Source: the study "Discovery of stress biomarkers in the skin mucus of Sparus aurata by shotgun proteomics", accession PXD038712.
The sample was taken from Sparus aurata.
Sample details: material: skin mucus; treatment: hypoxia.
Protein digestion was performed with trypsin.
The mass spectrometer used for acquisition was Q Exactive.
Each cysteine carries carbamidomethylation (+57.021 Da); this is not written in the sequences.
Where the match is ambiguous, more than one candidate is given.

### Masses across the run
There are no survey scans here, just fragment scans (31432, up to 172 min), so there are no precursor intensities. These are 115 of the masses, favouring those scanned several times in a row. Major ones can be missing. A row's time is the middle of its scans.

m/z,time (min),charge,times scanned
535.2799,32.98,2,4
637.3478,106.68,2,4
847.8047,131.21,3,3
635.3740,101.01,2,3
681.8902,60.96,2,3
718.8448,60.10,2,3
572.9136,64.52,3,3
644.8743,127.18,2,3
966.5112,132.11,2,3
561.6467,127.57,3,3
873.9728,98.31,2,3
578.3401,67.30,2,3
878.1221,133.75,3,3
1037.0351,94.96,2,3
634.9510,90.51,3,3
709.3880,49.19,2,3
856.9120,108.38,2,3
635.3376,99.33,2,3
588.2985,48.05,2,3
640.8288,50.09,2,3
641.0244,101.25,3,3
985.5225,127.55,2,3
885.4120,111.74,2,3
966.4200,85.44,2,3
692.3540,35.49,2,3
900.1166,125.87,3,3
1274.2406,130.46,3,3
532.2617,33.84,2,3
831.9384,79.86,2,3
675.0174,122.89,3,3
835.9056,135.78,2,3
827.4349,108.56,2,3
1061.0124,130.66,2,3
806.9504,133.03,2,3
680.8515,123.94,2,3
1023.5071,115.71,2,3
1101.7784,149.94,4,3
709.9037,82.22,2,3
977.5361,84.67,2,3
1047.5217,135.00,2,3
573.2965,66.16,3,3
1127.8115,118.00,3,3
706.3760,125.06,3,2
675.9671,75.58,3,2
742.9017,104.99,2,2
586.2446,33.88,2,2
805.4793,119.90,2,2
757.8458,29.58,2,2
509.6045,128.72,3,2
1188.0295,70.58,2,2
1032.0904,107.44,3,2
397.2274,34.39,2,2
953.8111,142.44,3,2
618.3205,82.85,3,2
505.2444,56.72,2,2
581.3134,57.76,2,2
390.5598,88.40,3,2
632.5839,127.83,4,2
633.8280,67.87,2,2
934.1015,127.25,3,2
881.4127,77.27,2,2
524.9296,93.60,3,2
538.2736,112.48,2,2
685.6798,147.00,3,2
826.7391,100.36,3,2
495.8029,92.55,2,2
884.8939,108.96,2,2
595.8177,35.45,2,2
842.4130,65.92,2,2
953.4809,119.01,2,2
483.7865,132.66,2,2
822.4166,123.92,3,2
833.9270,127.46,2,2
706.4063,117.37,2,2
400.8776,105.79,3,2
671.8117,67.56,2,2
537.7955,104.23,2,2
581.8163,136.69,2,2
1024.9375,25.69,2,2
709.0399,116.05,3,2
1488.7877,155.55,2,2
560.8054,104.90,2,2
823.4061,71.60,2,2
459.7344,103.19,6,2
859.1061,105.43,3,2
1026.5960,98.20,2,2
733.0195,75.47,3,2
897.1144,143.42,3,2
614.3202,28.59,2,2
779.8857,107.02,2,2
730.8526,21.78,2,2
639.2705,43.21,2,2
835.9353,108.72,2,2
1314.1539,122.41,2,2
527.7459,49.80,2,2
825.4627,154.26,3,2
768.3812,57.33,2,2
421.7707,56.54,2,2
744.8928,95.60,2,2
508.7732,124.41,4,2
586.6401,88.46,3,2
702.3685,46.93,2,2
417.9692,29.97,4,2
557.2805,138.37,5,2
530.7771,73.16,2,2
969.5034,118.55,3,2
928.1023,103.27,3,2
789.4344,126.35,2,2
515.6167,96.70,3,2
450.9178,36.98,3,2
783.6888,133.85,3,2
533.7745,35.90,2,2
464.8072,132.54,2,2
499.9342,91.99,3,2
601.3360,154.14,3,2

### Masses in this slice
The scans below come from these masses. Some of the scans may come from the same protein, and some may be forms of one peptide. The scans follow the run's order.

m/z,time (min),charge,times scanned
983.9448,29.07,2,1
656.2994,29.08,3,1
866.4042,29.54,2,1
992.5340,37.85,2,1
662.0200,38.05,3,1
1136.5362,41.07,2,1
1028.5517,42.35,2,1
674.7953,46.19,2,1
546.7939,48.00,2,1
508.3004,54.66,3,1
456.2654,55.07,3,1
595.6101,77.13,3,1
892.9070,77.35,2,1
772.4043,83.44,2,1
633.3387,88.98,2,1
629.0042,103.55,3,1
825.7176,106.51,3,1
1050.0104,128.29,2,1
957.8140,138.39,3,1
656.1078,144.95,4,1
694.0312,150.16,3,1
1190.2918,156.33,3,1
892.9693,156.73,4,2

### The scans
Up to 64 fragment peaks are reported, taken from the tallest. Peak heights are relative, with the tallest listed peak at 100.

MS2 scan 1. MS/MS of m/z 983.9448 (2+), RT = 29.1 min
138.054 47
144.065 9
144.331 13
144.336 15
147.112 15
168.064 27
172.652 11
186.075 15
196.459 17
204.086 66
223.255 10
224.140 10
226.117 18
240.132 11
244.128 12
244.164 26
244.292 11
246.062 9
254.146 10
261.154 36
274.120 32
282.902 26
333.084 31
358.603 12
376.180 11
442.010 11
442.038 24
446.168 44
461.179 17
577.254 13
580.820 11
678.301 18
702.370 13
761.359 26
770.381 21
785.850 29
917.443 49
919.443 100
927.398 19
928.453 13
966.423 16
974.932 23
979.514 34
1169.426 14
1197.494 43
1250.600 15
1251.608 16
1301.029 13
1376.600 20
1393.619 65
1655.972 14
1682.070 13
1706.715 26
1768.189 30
Annotated peaks: y1 = 147.11 | y2-NH3 = 244.13 | int(PVG) = 254.15 | y2 = 261.15 | b2 = 274.12 | int(CGD) = 333.08 | y3 = 376.18 | b4 = 446.17 | int(CGDK) = 461.18 | y5 = 577.25 | y6 = 678.30 | y14²⁺ = 761.36 | b7 = 770.38 | y17²⁺ = 927.40 | b9 = 928.45 | precursor-H2O²⁺ = 974.93 | y11 = 1197.49 | y13-NH3 = 1376.60 | y13 = 1393.62 | b16 = 1706.72
Putative peptide: LCGDKPVGTMTETSNDNK
Est. probability: 99%
From: Suppressor of tumorigenicity 14 protein homolog (st14a, A0A671XMG9)

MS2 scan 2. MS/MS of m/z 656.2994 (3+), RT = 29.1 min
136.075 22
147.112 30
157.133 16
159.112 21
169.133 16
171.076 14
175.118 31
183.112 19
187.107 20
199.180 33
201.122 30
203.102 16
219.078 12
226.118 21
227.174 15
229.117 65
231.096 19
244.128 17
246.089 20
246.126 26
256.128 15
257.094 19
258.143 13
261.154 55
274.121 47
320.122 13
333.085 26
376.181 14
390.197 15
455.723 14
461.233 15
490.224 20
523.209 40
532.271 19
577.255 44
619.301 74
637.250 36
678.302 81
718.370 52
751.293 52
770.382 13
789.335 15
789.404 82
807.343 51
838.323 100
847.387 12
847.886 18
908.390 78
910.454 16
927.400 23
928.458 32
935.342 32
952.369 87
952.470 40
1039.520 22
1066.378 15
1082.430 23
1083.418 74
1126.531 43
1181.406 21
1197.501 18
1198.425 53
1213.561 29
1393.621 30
Same neutral mass as scan 1, in a different charge state and at about the same time. Recurring here: that scan's y1, y2, y3, y5, y6, y11, y13 and y17²⁺.
Annotated peaks: y1 = 147.11 | y2-NH3 = 244.13 | a2 = 246.13 | int(VGT) = 258.14 | y2 = 261.15 | b2 = 274.12 | int(CGD) = 333.09 | y3 = 376.18 | b9-H2O²⁺ = 455.72 | y4 = 490.22 | y5 = 577.26 | y6 = 678.30 | b7 = 770.38 | y7-H2O = 789.34 | y7 = 807.34 | y16²⁺ = 847.39 | y16²⁺ M+1 = 847.89 | y8 = 908.39 | y17²⁺ = 927.40 | b9 = 928.46 | y11 = 1197.50 | y13 = 1393.62
Putative peptide: LCGDKPVGTMTETSNDNK
Est. probability: 99%
From: Suppressor of tumorigenicity 14 protein homolog (st14a, A0A671XMG9)
Further peaks fit a co-eluting peptide: IDMNSNNGCMR/2 at m/z 656.27, with y1 = 175.12 | b2 = 229.12 | y4 = 523.21 | y5 = 637.25 | y6 = 751.29 | y7 = 838.32 | y8 = 952.37

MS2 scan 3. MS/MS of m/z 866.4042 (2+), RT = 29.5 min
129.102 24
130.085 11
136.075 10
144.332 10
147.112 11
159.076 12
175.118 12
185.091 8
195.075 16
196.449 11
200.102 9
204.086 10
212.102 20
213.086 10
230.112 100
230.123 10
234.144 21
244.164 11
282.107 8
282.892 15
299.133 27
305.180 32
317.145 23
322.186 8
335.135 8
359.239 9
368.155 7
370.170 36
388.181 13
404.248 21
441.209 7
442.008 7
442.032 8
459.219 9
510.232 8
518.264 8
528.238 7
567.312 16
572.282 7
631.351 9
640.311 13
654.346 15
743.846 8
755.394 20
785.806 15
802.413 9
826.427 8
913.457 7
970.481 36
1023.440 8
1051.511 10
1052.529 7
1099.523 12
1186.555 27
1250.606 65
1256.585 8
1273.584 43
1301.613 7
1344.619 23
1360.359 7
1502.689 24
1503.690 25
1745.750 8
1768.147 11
Annotated peaks: y1-H2O = 129.10 | y1-NH3 = 130.09 | imm(Y) = 136.08 | y1 = 147.11 | int(SA) = 159.08 | b2-H2O = 212.10 | b2-NH3 = 213.09 | b2 = 230.11 | y2 = 234.14 | b3-H2O = 299.13 | y3 = 305.18 | b3 = 317.15 | b4-H2O = 370.17 | b4 = 388.18 | y4 = 404.25 | b5-H2O = 441.21 | b5 = 459.22 | b6-H2O = 528.24 | y5 = 567.31 | y6 = 654.35 | y7 = 755.39 | y8 = 826.43 | y9 = 913.46 | y10 = 970.48 | y11 = 1099.52 | y12 = 1186.56 | y13 = 1273.58 | y14 = 1344.62 | y16 = 1502.69 | y16 M+1 = 1503.69
Putative peptide: TQSAASSEGSATSYVASK
Est. probability: 99%
From: Oligophrenin 1 (OPHN1, A0A671WTV3)

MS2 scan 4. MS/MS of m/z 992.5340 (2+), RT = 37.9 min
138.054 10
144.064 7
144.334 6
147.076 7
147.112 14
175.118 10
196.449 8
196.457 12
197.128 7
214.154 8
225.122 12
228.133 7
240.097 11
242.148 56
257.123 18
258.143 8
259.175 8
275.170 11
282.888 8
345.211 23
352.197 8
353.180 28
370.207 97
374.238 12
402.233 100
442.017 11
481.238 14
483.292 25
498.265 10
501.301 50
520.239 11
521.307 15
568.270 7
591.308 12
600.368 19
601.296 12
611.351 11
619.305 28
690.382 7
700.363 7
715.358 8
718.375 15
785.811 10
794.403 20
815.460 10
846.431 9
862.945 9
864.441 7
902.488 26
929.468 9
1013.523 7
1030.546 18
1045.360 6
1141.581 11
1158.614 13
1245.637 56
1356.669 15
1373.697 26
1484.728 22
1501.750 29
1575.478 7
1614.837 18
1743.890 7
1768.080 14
Annotated peaks: y1 = 147.11 | a2 = 214.15 | b2-NH3 = 225.12 | int(QV) = 228.13 | b2 = 242.15 | int(QQ) = 257.12 | y3 = 345.21 | b3-H2O = 352.20 | b3-NH3 = 353.18 | b3 = 370.21 | y4 = 402.23 | b4 = 483.29 | int(QQLQ) = 498.27 | y5 = 501.30 | y6 = 600.37 | b5 = 611.35 | y8 = 815.46 | y16-H2O²⁺ = 862.95 | y9 = 902.49 | y10-NH3 = 1013.52 | y10 = 1030.55 | y11-NH3 = 1141.58 | y11 = 1158.61 | y12 = 1245.64 | y13-NH3 = 1356.67 | y13 = 1373.70 | y14-NH3 = 1484.73 | y14 = 1501.75 | y15 = 1614.84
Putative peptide: IQQLQQSQQSSQVVGPTK
Est. probability: 90%
From: Prefoldin subunit 5 (PFDN5, A0A671W2N2)

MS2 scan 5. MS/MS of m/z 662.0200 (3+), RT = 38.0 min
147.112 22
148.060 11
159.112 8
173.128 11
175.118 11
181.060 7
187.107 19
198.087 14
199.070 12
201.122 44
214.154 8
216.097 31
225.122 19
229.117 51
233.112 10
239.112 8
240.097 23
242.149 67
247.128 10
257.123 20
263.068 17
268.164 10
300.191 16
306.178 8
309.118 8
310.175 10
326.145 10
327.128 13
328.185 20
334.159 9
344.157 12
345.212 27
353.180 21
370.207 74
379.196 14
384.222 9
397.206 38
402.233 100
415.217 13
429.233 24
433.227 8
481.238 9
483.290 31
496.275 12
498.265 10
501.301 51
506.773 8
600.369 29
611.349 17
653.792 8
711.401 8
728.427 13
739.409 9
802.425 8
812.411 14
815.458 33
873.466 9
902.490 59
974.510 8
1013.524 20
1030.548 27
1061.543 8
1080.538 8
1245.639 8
Same neutral mass as scan 4, at another charge and at about the same time. Shared peaks include that scan's y3, y4, y5, y6, y8, y9, y10 and y12.
Annotated peaks: y1 = 147.11 | int(QS-H2O) = 198.09 | a2 = 214.15 | int(QS) = 216.10 | b2-NH3 = 225.12 | b2 = 242.15 | int(QQ) = 257.12 | int(QQS-H2O) = 326.15 | y3-NH3 = 328.19 | int(QQS) = 344.16 | y3 = 345.21 | b3-NH3 = 353.18 | b3 = 370.21 | y4-H2O = 384.22 | y4 = 402.23 | b4 = 483.29 | int(QQLQ) = 498.27 | y5 = 501.30 | y10-H2O²⁺ = 506.77 | y6 = 600.37 | b5 = 611.35 | y7-NH3 = 711.40 | y7 = 728.43 | b6 = 739.41 | y8 = 815.46 | y9 = 902.49 | y10-NH3 = 1013.52 | y10 = 1030.55 | y12 = 1245.64
Putative peptide: IQQLQQSQQSSQVVGPTK
Est. probability: 99%
From: Prefoldin subunit 5 (PFDN5, A0A671W2N2)

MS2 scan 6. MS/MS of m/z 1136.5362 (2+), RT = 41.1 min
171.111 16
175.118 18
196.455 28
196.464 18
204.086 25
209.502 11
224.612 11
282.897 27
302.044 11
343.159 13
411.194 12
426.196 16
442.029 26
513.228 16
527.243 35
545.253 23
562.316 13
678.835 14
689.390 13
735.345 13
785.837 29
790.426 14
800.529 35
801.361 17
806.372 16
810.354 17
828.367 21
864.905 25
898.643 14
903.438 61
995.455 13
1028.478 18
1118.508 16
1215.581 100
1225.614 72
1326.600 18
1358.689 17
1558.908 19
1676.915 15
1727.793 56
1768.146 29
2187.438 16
Annotated peaks: a2 = 171.11 | int(PSTG) = 343.16 | b5-H2O = 426.20 | int(PADTQ) = 513.23 | b6-H2O = 527.24 | b6 = 545.25 | y7 = 735.35 | b9-H2O = 810.35 | b9 = 828.37 | y9 = 903.44 | y21-H2O²⁺ = 1028.48 | y12 = 1215.58 | y13-NH3 = 1326.60 | y17 = 1727.79
Putative peptide: TPSTGTPADTQPNTPAAVDDSTK
Est. probability: 60%
Next best: none of these 40%
From: Chromodomain helicase DNA binding protein 4a (CHD4, A0A671W9K3), if the peptide is right

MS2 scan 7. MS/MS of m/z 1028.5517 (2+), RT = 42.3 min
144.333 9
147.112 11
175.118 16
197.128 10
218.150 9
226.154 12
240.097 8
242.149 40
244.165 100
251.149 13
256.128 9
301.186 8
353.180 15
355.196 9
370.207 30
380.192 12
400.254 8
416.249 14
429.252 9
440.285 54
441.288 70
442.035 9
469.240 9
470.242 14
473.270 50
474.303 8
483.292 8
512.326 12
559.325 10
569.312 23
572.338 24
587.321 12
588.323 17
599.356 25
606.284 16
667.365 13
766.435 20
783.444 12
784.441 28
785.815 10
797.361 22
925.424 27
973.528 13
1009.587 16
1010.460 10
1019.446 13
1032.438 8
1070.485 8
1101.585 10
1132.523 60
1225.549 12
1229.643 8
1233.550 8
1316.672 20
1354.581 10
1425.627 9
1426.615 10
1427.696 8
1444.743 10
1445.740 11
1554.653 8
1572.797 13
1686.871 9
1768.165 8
Annotated peaks: y2 = 218.15 | b2 = 242.15 | int(GPT) = 256.13 | y3-H2O = 301.19 | b3-NH3 = 353.18 | int(VGPT) = 355.20 | b3 = 370.21 | y4 = 416.25 | y5 = 473.27 | b4 = 483.29 | y6 = 572.34 | y10 = 973.53 | y11 = 1101.59 | y12 = 1229.64 | y13 = 1316.67 | y14-NH3 = 1427.70 | y14 = 1444.74 | y14 M+1 = 1445.74 | y15 = 1572.80
Putative peptide: IQQLQQSQQSSQVVGPTKA isolated at M+1
Est. probability: 99%
From: Prefoldin subunit 5 (PFDN5, A0A671W2N2)

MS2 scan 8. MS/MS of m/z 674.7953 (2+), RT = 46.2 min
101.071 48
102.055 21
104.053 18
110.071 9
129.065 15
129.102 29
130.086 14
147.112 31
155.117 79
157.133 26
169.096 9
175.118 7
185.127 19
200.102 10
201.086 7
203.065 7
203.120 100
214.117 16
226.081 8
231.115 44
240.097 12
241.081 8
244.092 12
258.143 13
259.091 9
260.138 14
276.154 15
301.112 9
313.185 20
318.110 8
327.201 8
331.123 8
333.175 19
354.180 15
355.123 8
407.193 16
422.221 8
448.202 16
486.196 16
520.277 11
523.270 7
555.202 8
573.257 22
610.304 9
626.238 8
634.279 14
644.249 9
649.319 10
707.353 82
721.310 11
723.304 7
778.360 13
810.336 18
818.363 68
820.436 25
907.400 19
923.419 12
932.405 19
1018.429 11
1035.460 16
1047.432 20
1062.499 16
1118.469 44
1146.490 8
Annotated peaks: imm(E) = 102.06 | imm(M) = 104.05 | y1-H2O = 129.10 | y1-NH3 = 130.09 | y1 = 147.11 | a2 = 203.12 | b2 = 231.12 | y2-H2O = 258.14 | y2 = 276.15 | int(ADN) = 301.11 | int(MAD) = 318.11 | y3 = 333.18 | y4 = 448.20 | int(PSWD) = 486.20 | y5 = 634.28 | y6 = 721.31 | y7 = 818.36 | y8 = 932.41 | y9 = 1047.43 | y10 = 1118.47
Putative peptide: VMADNPSWDGEK
Est. probability: 99%
From: Pre-mRNA-processing-splicing factor 8 (PRPF8, A0A671XKY5)
Further peaks fit a co-eluting peptide: LAQQEEELMEK/2 at m/z 674.32, with b2 = 185.13 | b3 = 313.19 | y3 = 407.19 | y4 = 520.28 | y5 = 649.32 | y6 = 778.36 | y7 = 907.40 | y8 = 1035.46

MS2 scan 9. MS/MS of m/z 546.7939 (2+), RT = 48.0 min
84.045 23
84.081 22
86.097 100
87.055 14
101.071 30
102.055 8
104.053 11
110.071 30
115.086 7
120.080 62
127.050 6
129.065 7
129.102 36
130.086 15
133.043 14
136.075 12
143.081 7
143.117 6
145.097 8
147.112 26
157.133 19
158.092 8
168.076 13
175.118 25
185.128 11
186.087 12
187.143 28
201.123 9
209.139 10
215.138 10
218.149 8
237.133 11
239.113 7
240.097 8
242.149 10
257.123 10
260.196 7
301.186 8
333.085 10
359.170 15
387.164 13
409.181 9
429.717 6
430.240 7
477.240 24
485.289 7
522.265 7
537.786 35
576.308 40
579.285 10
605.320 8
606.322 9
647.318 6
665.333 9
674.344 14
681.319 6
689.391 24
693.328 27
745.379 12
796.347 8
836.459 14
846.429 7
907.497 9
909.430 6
Annotated peaks: imm(Q-NH3) = 84.05 | imm(L/I) = 86.10 | imm(N) = 87.06 | a1 = 101.07 | imm(F) = 120.08 | int(GA) = 129.07 | a2 = 158.09 | b2-H2O = 168.08 | y1 = 175.12 | b2 = 186.09 | b3-H2O = 239.11 | b3-NH3 = 240.10 | b3 = 257.12 | b4-NH3 = 387.16 | y4 = 477.24 | precursor-H2O²⁺ = 537.79 | y5 = 576.31 | y6 = 689.39 | y7 = 836.46 | y8 = 907.50
Putative peptide: QGAFLVNTSR
Est. probability: 99%
From: C-terminal binding protein 1 (ctbp1, A0A671VHQ3)
Further peaks fit a co-eluting peptide: HVGDLGNVTAGADNVAK/3 at m/z 546.61, with y1 = 147.11 | y2 = 218.15 | b2 = 237.13 | b4 = 409.18 | b5 = 522.27 | b6 = 579.29 | y7 = 674.34 | b7 = 693.33 | y8 = 745.38 | y9 = 846.43

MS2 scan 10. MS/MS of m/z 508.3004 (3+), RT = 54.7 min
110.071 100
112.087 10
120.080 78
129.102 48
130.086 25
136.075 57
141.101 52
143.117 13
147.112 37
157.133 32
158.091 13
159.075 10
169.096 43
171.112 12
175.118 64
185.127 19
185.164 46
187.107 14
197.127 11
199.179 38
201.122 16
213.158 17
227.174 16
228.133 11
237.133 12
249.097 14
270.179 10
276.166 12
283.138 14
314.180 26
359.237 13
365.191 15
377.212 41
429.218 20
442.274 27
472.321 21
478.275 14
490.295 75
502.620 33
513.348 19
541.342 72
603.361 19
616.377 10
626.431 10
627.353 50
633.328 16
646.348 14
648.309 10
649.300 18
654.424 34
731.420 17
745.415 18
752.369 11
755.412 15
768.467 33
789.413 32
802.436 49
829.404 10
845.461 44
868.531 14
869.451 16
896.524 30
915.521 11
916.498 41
Annotated peaks: imm(H) = 110.07 | imm(R-NH3) = 112.09 | y1-NH3 = 158.09 | y1 = 175.12 | y2 = 276.17 | y5²⁺ = 314.18 | y3 = 377.21 | b4 = 442.27 | y4 = 490.30 | precursor-NH3³⁺ = 502.62 | a5 = 513.35 | b5 = 541.34 | a6 = 626.43 | y5 = 627.35 | b6 = 654.42 | y6 = 755.41 | b7 = 768.47 | a8 = 868.53 | y7 = 869.45 | b8 = 896.52
Putative peptide: RALTVLNQHLTTR
Est. probability: 99%
From: Eukaryotic translation elongation factor 1 gamma (EEF1G, A0A671VRJ6)

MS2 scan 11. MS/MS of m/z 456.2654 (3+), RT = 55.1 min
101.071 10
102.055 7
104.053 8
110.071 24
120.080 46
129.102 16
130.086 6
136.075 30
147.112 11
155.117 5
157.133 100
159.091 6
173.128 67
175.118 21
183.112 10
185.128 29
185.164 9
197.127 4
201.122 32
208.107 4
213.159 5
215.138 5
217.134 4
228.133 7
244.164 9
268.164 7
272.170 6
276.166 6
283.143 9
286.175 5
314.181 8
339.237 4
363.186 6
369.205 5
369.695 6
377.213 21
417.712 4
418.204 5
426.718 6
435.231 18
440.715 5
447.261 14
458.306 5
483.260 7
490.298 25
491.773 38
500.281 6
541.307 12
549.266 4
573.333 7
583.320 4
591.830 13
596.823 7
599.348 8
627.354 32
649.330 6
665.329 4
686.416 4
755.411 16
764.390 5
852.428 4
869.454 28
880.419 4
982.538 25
Relative to scan 10, this peptide measures about 156.11 Da lighter. The peaks in common include that scan's y1, y2, y3, y4, y5, y5²⁺, y6 and y7. Shifted by that mass: that scan's b4 to 286.18 (b3 here).
Annotated peaks: imm(Q) = 101.07 | imm(H) = 110.07 | a2 = 157.13 | int(TV-CO) = 173.13 | y1 = 175.12 | int(TV-H2O) = 183.11 | b2 = 185.13 | int(VL-CO) = 185.16 | int(LT-H2O) = 197.13 | int(TV) = 201.12 | int(VL) = 213.16 | int(LT) = 215.14 | int(LN) = 228.13 | b3-H2O = 268.16 | y2 = 276.17 | b3 = 286.18 | y5²⁺ = 314.18 | y6-H2O²⁺ = 369.21 | y6-NH3²⁺ = 369.70 | y3 = 377.21 | y7-NH3²⁺ = 426.72 | y7²⁺ = 435.23 | y8-NH3²⁺ = 483.26 | y4 = 490.30 | y8²⁺ = 491.77 | y9²⁺ = 541.31 | y10-NH3²⁺ = 583.32 | y10²⁺ = 591.83 | y5 = 627.35 | y6 = 755.41 | y7-NH3 = 852.43 | y7 = 869.45 | y8 = 982.54
Putative peptide: ALTVLNQHLTTR
Est. probability: 99%
From: Eukaryotic translation elongation factor 1 gamma (EEF1G, A0A671VRJ6)

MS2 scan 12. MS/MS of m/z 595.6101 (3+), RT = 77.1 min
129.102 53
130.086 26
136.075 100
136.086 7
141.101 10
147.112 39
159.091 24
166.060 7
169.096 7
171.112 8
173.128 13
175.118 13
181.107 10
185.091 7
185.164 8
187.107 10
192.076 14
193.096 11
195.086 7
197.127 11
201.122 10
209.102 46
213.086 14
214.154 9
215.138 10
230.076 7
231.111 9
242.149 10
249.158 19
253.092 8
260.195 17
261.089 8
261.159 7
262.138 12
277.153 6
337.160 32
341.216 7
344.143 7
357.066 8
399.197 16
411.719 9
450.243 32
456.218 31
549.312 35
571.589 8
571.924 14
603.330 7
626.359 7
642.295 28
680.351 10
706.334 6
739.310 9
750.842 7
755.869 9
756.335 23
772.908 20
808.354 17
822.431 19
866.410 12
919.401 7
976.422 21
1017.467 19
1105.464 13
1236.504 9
Annotated peaks: y1-H2O = 129.10 | y1-NH3 = 130.09 | imm(Y) = 136.08 | y1 = 147.11 | imm(W) = 159.09 | a2 = 181.11 | int(GH) = 195.09 | b2 = 209.10 | int(QL-CO) = 214.15 | int(QL) = 242.15 | int(HD) = 253.09 | int(ME) = 261.09 | y2 = 262.14 | b3 = 337.16 | int(QLV) = 341.22 | y3 = 399.20 | b4 = 450.24 | y4 = 456.22 | b5 = 549.31 | y5 = 642.30 | b6 = 680.35 | y6-NH3 = 739.31 | y6 = 756.34 | b8 = 866.41 | y7 = 919.40 | y8 = 976.42 | y9 = 1105.46 | y10 = 1236.50
Putative peptide: AHQLVMEGYNWGHDK
Est. probability: 99%
From: Serine/threonine-protein phosphatase (LOC115581371, A0A671UL29)

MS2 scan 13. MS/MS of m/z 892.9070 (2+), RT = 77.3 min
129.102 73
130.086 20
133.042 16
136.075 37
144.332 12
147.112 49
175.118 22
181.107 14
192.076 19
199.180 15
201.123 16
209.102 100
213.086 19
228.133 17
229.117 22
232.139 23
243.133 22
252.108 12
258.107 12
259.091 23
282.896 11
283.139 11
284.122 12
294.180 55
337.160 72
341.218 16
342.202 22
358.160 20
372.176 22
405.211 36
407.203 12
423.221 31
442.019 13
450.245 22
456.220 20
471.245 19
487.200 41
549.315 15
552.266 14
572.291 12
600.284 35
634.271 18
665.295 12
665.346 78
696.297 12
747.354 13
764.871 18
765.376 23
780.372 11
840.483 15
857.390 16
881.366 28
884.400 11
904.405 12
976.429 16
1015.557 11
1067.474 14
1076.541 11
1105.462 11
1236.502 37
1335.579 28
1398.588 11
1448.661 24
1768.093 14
Same neutral mass as scan 12, in a different charge state and at about the same time. Recurring here: scan 12's b3, b4, b5, y1, y4, y8, y9 and y10.
Annotated peaks: y1-H2O = 129.10 | y1-NH3 = 130.09 | imm(Y) = 136.08 | y1 = 147.11 | a2 = 181.11 | b2 = 209.10 | b3 = 337.16 | int(QLV) = 341.22 | b4 = 450.25 | y4 = 456.22 | b5 = 549.32 | b11²⁺ = 665.30 | y14²⁺ = 857.39 | precursor-NH3²⁺ = 884.40 | y8 = 976.43 | y9 = 1105.46 | y10 = 1236.50 | y11 = 1335.58 | y12 = 1448.66
Putative peptide: AHQLVMEGYNWGHDK
Est. probability: 90%
From: Serine/threonine-protein phosphatase (LOC115581371, A0A671UL29)

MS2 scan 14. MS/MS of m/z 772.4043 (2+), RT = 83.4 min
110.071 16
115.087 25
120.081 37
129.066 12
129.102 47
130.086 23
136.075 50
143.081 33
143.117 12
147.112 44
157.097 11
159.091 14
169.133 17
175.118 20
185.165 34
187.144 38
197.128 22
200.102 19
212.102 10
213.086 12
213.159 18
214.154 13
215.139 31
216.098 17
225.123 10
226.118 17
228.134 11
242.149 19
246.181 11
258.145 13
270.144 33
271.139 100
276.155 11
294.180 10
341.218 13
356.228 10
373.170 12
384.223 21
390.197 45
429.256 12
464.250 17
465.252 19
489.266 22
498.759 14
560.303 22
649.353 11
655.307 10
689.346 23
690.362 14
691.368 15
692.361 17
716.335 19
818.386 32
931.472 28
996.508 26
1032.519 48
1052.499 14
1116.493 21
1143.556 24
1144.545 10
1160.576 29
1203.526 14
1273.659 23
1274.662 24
Annotated peaks: a2 = 115.09 | y1-H2O = 129.10 | y1-NH3 = 130.09 | b2 = 143.08 | y1 = 147.11 | int(TL-CO) = 187.14 | int(TL-H2O) = 197.13 | int(AQ) = 200.10 | int(QL-CO) = 214.15 | int(TL) = 215.14 | int(QL) = 242.15 | y2-H2O = 258.15 | b3 = 271.14 | y2 = 276.16 | a4 = 356.23 | y3-NH3 = 373.17 | b4 = 384.22 | y3 = 390.20 | y4 = 489.27 | y5 = 560.30 | y6 = 689.35 | y12-H2O²⁺ = 692.36 | y7 = 818.39 | y8 = 931.47 | y9 = 1032.52 | y10-NH3 = 1143.56 | y10 = 1160.58 | y11 = 1273.66 | y11 M+1 = 1274.66
Putative peptide: AAQLQTLEEAVNEK
Est. probability: 99%
From: Alanyl-tRNA synthetase domain containing 1 (AARSD1, A0A671U1Q3)

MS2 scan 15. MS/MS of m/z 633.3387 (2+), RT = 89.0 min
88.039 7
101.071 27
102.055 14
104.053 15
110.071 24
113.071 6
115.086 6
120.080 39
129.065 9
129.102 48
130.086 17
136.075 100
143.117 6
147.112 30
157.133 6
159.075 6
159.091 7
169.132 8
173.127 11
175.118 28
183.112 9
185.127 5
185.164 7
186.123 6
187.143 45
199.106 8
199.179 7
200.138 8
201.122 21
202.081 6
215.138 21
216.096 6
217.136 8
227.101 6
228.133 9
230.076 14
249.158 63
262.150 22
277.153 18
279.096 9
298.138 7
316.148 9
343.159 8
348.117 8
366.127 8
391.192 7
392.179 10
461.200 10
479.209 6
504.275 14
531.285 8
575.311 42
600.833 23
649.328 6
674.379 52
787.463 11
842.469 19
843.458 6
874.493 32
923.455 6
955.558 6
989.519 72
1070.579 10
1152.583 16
Annotated peaks: imm(D) = 88.04 | imm(E) = 102.06 | imm(Y) = 136.08 | int(AI-CO) = 157.13 | int(SL-CO) = 173.13 | y1 = 175.12 | int(SL-H2O) = 183.11 | int(AI) = 185.13 | int(SL) = 201.12 | a2 = 249.16 | y2 = 262.15 | b2 = 277.15 | int(YD) = 279.10 | int(DSL-H2O) = 298.14 | int(DSL) = 316.15 | int(YDS-H2O) = 348.12 | int(YDS) = 366.13 | y3 = 391.19 | b3 = 392.18 | b4-H2O = 461.20 | b4 = 479.21 | y4 = 504.28 | y5 = 575.31 | y6 = 674.38 | y7 = 787.46 | y8 = 874.49 | y9 = 989.52 | y10 = 1152.58
Putative peptide: IYDSLVAIESR
Est. probability: 99%
From: Suppressor of tumorigenicity 14 protein homolog (st14a, A0A671XMG9)

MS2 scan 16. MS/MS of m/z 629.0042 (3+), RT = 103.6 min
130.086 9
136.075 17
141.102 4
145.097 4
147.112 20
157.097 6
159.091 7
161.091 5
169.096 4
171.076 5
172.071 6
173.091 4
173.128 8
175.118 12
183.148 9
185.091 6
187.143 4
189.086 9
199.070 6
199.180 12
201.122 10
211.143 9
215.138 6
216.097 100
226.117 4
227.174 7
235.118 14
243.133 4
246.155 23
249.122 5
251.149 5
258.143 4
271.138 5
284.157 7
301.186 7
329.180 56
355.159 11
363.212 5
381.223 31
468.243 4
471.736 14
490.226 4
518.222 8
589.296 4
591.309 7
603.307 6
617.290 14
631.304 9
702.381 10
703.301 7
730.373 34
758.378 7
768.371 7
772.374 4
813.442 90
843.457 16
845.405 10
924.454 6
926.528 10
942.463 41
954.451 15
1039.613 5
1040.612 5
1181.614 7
Annotated peaks: none
Putative peptide: unidentified
Part of the spectrum fits: TNIIPIIEDAR/2 at m/z 627.86, with y1 = 175.12 | b2 = 216.10 | y2 = 246.16 | b3 = 329.18 | y4 = 490.23 | y5 = 603.31 | y7 = 813.44 | y8 = 926.53 | y9 = 1039.61

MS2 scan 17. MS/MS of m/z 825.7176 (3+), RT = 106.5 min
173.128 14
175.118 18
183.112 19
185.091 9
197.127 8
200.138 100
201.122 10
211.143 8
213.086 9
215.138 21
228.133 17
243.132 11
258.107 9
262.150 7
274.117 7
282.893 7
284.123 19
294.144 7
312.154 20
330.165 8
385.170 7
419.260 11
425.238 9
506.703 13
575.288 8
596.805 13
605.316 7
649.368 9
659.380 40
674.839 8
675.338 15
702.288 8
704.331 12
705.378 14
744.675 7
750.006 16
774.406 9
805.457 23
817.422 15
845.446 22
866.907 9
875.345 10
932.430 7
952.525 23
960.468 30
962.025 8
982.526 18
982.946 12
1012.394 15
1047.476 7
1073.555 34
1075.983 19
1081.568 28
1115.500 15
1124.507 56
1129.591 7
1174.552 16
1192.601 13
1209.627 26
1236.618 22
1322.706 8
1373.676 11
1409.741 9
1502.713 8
Annotated peaks: int(IS-CO) = 173.13 | y1 = 175.12 | int(IS-H2O) = 183.11 | a2 = 200.14 | int(IS) = 201.12 | int(IP) = 211.14 | b2 = 228.13 | y2 = 262.15 | int(PGE) = 284.12 | int(PGET) = 385.17 | y6 = 659.38 | y20³⁺ = 750.01 | y7 = 774.41 | y8 = 845.45 | y15²⁺ = 866.91 | y16²⁺ = 932.43 | y9 = 960.47 | y17²⁺ = 982.95 | y18²⁺ = 1047.48 | y10 = 1073.56 | y19²⁺ = 1075.98 | y20-H2O²⁺ = 1115.50 | y20²⁺ = 1124.51 | y11 = 1236.62 | y12 = 1373.68 | y13 = 1502.71
Putative peptide: NIPGETMTEEHYLDADGNLISR
Est. probability: 99%
From: Ankyrin 3 (ANK3, A0A671Z128)

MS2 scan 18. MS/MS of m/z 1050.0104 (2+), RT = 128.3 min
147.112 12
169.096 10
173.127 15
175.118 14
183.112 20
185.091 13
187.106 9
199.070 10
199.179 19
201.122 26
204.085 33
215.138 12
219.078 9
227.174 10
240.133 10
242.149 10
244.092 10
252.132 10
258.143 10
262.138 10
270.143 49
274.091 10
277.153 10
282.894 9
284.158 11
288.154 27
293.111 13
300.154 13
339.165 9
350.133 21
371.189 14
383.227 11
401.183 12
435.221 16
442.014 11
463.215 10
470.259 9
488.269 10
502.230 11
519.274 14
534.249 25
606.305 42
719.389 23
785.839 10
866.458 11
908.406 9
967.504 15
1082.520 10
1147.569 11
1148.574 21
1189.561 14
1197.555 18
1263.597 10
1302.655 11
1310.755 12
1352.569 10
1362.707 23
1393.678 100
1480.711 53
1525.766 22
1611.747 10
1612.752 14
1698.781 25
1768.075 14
Annotated peaks: y1 = 147.11 | a2 = 173.13 | b2-H2O = 183.11 | int(SP) = 185.09 | b2 = 201.12 | int(SM) = 219.08 | int(ISG-H2O) = 240.13 | int(ISG) = 258.14 | y2 = 262.14 | b3-H2O = 270.14 | int(SPV) = 284.16 | b3 = 288.15 | b4-H2O = 383.23 | b5-H2O = 470.26 | b5 = 488.27 | y5 = 519.27 | y6 = 606.31 | y7 = 719.39 | y8 = 866.46 | y9 = 967.50 | y10 = 1082.52 | y11 = 1197.56 | y13 = 1393.68 | y14 = 1480.71 | y15 = 1611.75 | y15 M+1 = 1612.75 | y16 = 1698.78
Putative peptide: VTSLSMSPVDDTFISGSLDK
Est. probability: 99%
From: Twinfilin (WDR82, A0A671W8W7)

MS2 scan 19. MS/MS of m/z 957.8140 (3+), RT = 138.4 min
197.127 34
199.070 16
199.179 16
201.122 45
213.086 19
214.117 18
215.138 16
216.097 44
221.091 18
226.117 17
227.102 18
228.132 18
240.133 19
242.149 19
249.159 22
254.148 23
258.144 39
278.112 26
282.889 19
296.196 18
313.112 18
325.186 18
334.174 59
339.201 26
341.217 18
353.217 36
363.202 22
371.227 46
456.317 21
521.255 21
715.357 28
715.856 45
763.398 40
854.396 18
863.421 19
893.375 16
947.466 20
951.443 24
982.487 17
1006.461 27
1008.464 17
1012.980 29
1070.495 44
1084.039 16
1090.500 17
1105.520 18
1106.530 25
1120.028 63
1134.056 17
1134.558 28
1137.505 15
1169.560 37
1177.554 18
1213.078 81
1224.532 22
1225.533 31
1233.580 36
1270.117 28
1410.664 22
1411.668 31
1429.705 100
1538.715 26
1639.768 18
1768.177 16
Annotated peaks: y2-H2O = 258.14 | b3 = 334.17 | y5 = 521.26 | y8 = 854.40 | y18²⁺ = 1012.98 | y19²⁺ = 1070.50 | y20²⁺ = 1120.03 | y21²⁺ = 1169.56 | y22²⁺ = 1213.08
Putative peptide: LGYISVVDTLRPMTDENLTTMSASEK
Est. probability: 90%
From: Ankyrin 3 (ANK3, A0A671Z128)

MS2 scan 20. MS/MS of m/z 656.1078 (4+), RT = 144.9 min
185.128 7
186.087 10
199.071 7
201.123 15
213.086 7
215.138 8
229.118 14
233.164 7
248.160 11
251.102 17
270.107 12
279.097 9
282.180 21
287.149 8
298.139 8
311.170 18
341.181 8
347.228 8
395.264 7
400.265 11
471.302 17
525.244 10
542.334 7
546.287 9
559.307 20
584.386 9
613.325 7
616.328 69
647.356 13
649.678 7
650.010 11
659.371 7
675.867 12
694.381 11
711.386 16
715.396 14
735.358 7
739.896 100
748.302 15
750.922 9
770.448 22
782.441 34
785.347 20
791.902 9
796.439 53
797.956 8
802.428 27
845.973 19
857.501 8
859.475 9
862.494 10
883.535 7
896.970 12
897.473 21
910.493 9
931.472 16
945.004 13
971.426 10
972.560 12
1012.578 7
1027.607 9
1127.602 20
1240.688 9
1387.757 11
Annotated peaks: int(GAG) = 186.09 | int(VT) = 201.12 | int(PD) = 213.09 | int(VE) = 229.12 | y2 = 248.16 | int(GPD) = 270.11 | b2-NH3 = 287.15 | int(SVGP) = 341.18 | y3 = 347.23 | y5 = 559.31 | y6 = 616.33 | b11²⁺ = 647.36 | b12²⁺ = 675.87 | b13²⁺ = 711.39 | y7 = 715.40 | b14²⁺ = 739.90 | b15²⁺ = 796.44 | y8 = 802.43 | b16²⁺ = 845.97 | b7 = 857.50 | b17²⁺ = 910.49 | y9 = 931.47 | b18-H2O²⁺ = 945.00 | b9 = 1027.61
Putative peptide: FRPFPLVLGHEGAGIVESVGPDVTK
Est. probability: 99%
From: Alcohol dehydrogenase 5-like (LOC115569221, A0A671YHK2)

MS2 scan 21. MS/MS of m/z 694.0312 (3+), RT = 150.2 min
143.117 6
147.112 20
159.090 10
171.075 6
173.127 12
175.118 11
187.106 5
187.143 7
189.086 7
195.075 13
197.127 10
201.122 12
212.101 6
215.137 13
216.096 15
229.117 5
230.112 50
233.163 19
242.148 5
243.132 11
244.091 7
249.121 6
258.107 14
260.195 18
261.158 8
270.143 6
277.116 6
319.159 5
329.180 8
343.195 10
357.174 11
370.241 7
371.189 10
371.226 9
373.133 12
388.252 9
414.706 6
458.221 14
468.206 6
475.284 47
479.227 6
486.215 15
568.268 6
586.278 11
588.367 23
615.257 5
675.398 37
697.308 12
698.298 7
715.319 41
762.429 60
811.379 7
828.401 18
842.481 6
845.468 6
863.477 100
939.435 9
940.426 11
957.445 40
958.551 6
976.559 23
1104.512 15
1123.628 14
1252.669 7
Annotated peaks: y1 = 147.11 | int(TS-H2O) = 171.08 | int(SI-CO) = 173.13 | int(LT-CO) = 187.14 | int(TS) = 189.09 | int(LT-H2O) = 197.13 | int(SI) = 201.12 | b2-H2O = 212.10 | int(LT) = 215.14 | int(SQ) = 216.10 | int(LD) = 229.12 | b2 = 230.11 | int(FL-CO) = 233.16 | int(QL) = 242.15 | int(EI) = 243.13 | int(DQ) = 244.09 | int(EF-CO) = 249.12 | int(QE) = 258.11 | y2 = 260.20 | int(FL) = 261.16 | int(EF) = 277.12 | int(ISQ) = 329.18 | b3 = 343.20 | int(QLD) = 357.17 | y3-H2O = 370.24 | int(QEI) = 371.19 | y3-NH3 = 371.23 | int(DQE) = 373.13 | y3 = 388.25 | b4 = 458.22 | y4 = 475.28 | int(LDQE) = 486.22 | b5-H2O = 568.27 | b5 = 586.28 | y5 = 588.37 | y6 = 675.40 | b6-H2O = 697.31 | b6-NH3 = 698.30 | b6 = 715.32 | y7 = 762.43 | b7-NH3 = 811.38 | b7 = 828.40 | y8-H2O = 845.47 | y8 = 863.48 | b8-H2O = 939.44 | b8-NH3 = 940.43 | b8 = 957.45 | y9-H2O = 958.55 | y9 = 976.56 | b9 = 1104.51 | y10 = 1123.63 | y11 = 1252.67
Putative peptide: TQLDQEIEFLTSSISQLK
Est. probability: 99%
From: Prefoldin subunit 5 (PFDN5, A0A671W2N2)

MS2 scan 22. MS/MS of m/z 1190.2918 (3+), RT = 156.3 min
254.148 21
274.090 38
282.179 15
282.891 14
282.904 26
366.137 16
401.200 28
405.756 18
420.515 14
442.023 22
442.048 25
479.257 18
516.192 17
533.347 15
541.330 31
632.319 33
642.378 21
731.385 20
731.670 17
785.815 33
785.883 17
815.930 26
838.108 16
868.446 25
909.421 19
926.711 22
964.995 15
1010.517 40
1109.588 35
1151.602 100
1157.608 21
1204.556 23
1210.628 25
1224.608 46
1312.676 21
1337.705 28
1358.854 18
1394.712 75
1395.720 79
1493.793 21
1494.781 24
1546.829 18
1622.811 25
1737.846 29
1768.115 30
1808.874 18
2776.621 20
Annotated peaks: int(PVG) = 254.15 | int(DALT) = 401.20 | b5 = 541.33 | y6 = 632.32 | b6 = 642.38 | y7 = 731.39 | b17-NH3²⁺ = 815.93 | y8 = 868.45 | b20-H2O²⁺ = 965.00 | y10 = 1010.52 | y11 = 1109.59 | b11 = 1151.60 | y12 = 1224.61 | y13 = 1337.71 | y14 = 1394.71 | y14 M+1 = 1395.72 | y15 = 1493.79 | b16 = 1546.83 | y16 = 1622.81 | y17 = 1737.85 | y18 = 1808.87
Putative peptide: KLDALTTGFGFPVGAATLADEVGIDVAAHVAEDLGK
Est. probability: 90%
From: Trifunctional enzyme subunit alpha, mitochondrial (HADHA, A0A671Z208)

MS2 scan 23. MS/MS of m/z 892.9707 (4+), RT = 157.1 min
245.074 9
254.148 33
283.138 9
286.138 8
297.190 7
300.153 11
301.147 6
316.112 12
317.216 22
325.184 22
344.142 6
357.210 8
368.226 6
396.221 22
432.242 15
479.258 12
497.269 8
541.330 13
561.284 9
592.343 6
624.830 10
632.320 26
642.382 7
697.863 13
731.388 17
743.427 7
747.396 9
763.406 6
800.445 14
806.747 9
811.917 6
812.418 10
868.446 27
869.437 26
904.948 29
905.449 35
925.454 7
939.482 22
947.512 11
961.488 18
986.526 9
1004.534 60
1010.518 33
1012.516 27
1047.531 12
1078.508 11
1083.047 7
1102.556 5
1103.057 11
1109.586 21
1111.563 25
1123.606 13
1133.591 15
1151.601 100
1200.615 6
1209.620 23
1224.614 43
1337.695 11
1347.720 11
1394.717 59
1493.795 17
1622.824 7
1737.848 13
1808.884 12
The same neutral mass as scan 22, at another charge. Shared peaks include that scan's y11, y12, y13, y14, y15, y16, y17 and y18.
Annotated peaks: int(DE) = 245.07 | int(PVG) = 254.15 | int(EVG) = 286.14 | int(LDA) = 300.15 | int(GAAT) = 301.15 | int(ADE) = 316.11 | y3 = 317.22 | int(PVGA) = 325.18 | int(DEV) = 344.14 | b3 = 357.21 | int(PVGAA) = 396.22 | y4 = 432.24 | int(PVGAAT) = 497.27 | b5 = 541.33 | y5 = 561.28 | b12²⁺ = 624.83 | y6 = 632.32 | b6 = 642.38 | y14²⁺ = 697.86 | y7 = 731.39 | b7 = 743.43 | y15²⁺ = 747.40 | b8 = 800.45 | y25³⁺ = 806.75 | y16²⁺ = 811.92 | y16²⁺ M+1 = 812.42 | y8 = 868.45 | y17²⁺ = 869.44 | y18²⁺ = 904.95 | y18²⁺ M+1 = 905.45 | y9 = 939.48 | b9 = 947.51 | y19²⁺ = 961.49 | b10-H2O = 986.53 | b10 = 1004.53 | y10 = 1010.52 | y21²⁺ = 1047.53 | y22²⁺ = 1083.05 | y23-H2O²⁺ = 1102.56 | y23-H2O²⁺ M+1 = 1103.06 | y11 = 1109.59 | y23²⁺ = 1111.56 | a11 = 1123.61 | b11-H2O = 1133.59 | b11 = 1151.60 | y25-H2O²⁺ = 1200.62 | y25²⁺ = 1209.62 | y12 = 1224.61 | y13 = 1337.70 | b13 = 1347.72 | y14 = 1394.72 | y15 = 1493.80 | y16 = 1622.82 | y17 = 1737.85 | y18 = 1808.88
Putative peptide: KLDALTTGFGFPVGAATLADEVGIDVAAHVAEDLGK
Est. probability: 99%
From: Trifunctional enzyme subunit alpha, mitochondrial (HADHA, A0A671Z208)

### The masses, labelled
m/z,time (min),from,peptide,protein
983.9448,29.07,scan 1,LCGDKPVGTMTETSNDNK,st14a
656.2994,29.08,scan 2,LCGDKPVGTMTETSNDNK,st14a
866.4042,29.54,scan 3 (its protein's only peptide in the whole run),TQSAASSEGSATSYVASK,OPHN1 (rests on one peptide)
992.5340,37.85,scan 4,IQQLQQSQQSSQVVGPTK,PFDN5
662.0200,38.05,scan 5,IQQLQQSQQSSQVVGPTK,PFDN5
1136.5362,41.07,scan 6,TPSTGTPADTQPNTPAAVDDSTK (uncertain),"CHD4, if the peptide is right"
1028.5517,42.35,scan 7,IQQLQQSQQSSQVVGPTKA isolated at M+1,PFDN5
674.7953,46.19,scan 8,VMADNPSWDGEK,PRPF8
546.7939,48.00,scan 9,QGAFLVNTSR,ctbp1
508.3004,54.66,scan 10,RALTVLNQHLTTR,EEF1G
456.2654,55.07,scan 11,ALTVLNQHLTTR,EEF1G
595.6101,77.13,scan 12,AHQLVMEGYNWGHDK,Serine/threonine-protein phosphatase (A0A671UL29)
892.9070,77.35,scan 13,AHQLVMEGYNWGHDK,Serine/threonine-protein phosphatase (A0A671UL29)
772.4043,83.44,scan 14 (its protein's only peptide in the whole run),AAQLQTLEEAVNEK,AARSD1 (rests on one peptide)
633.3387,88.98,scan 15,IYDSLVAIESR,st14a
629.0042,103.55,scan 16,no label,-
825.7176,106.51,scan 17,NIPGETMTEEHYLDADGNLISR,ANK3
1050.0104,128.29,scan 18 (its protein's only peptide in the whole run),VTSLSMSPVDDTFISGSLDK,WDR82 (rests on one peptide)
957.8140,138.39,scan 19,LGYISVVDTLRPMTDENLTTMSASEK,ANK3
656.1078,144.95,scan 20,FRPFPLVLGHEGAGIVESVGPDVTK,Alcohol dehydrogenase 5-like (A0A671YHK2)
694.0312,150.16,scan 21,TQLDQEIEFLTSSISQLK,PFDN5
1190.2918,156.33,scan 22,KLDALTTGFGFPVGAATLADEVGIDVAAHVAEDLGK,HADHA
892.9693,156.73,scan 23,KLDALTTGFGFPVGAATLADEVGIDVAAHVAEDLGK,HADHA

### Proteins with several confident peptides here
- Scans 1, 2 and 15: 2 peptides of Suppressor of tumorigenicity 14 protein homolog (st14a, A0A671XMG9). These scans cover residues 268-278 and 403-420 of its 848 residues.
- Scans 4, 5, 7 and 21: 3 peptides of Prefoldin subunit 5 (PFDN5, A0A671W2N2). These scans cover residues 18-35 and 137-155 of its 155 residues.
- Scans 10 and 11: 2 peptides of Eukaryotic translation elongation factor 1 gamma (EEF1G, A0A671VRJ6). These scans cover residues 137-149 of its 429 residues.
- Scans 17 and 19: 2 peptides of Ankyrin 3 (ANK3, A0A671Z128). These scans cover residues 764-789 and 1710-1731 of its 1764 residues.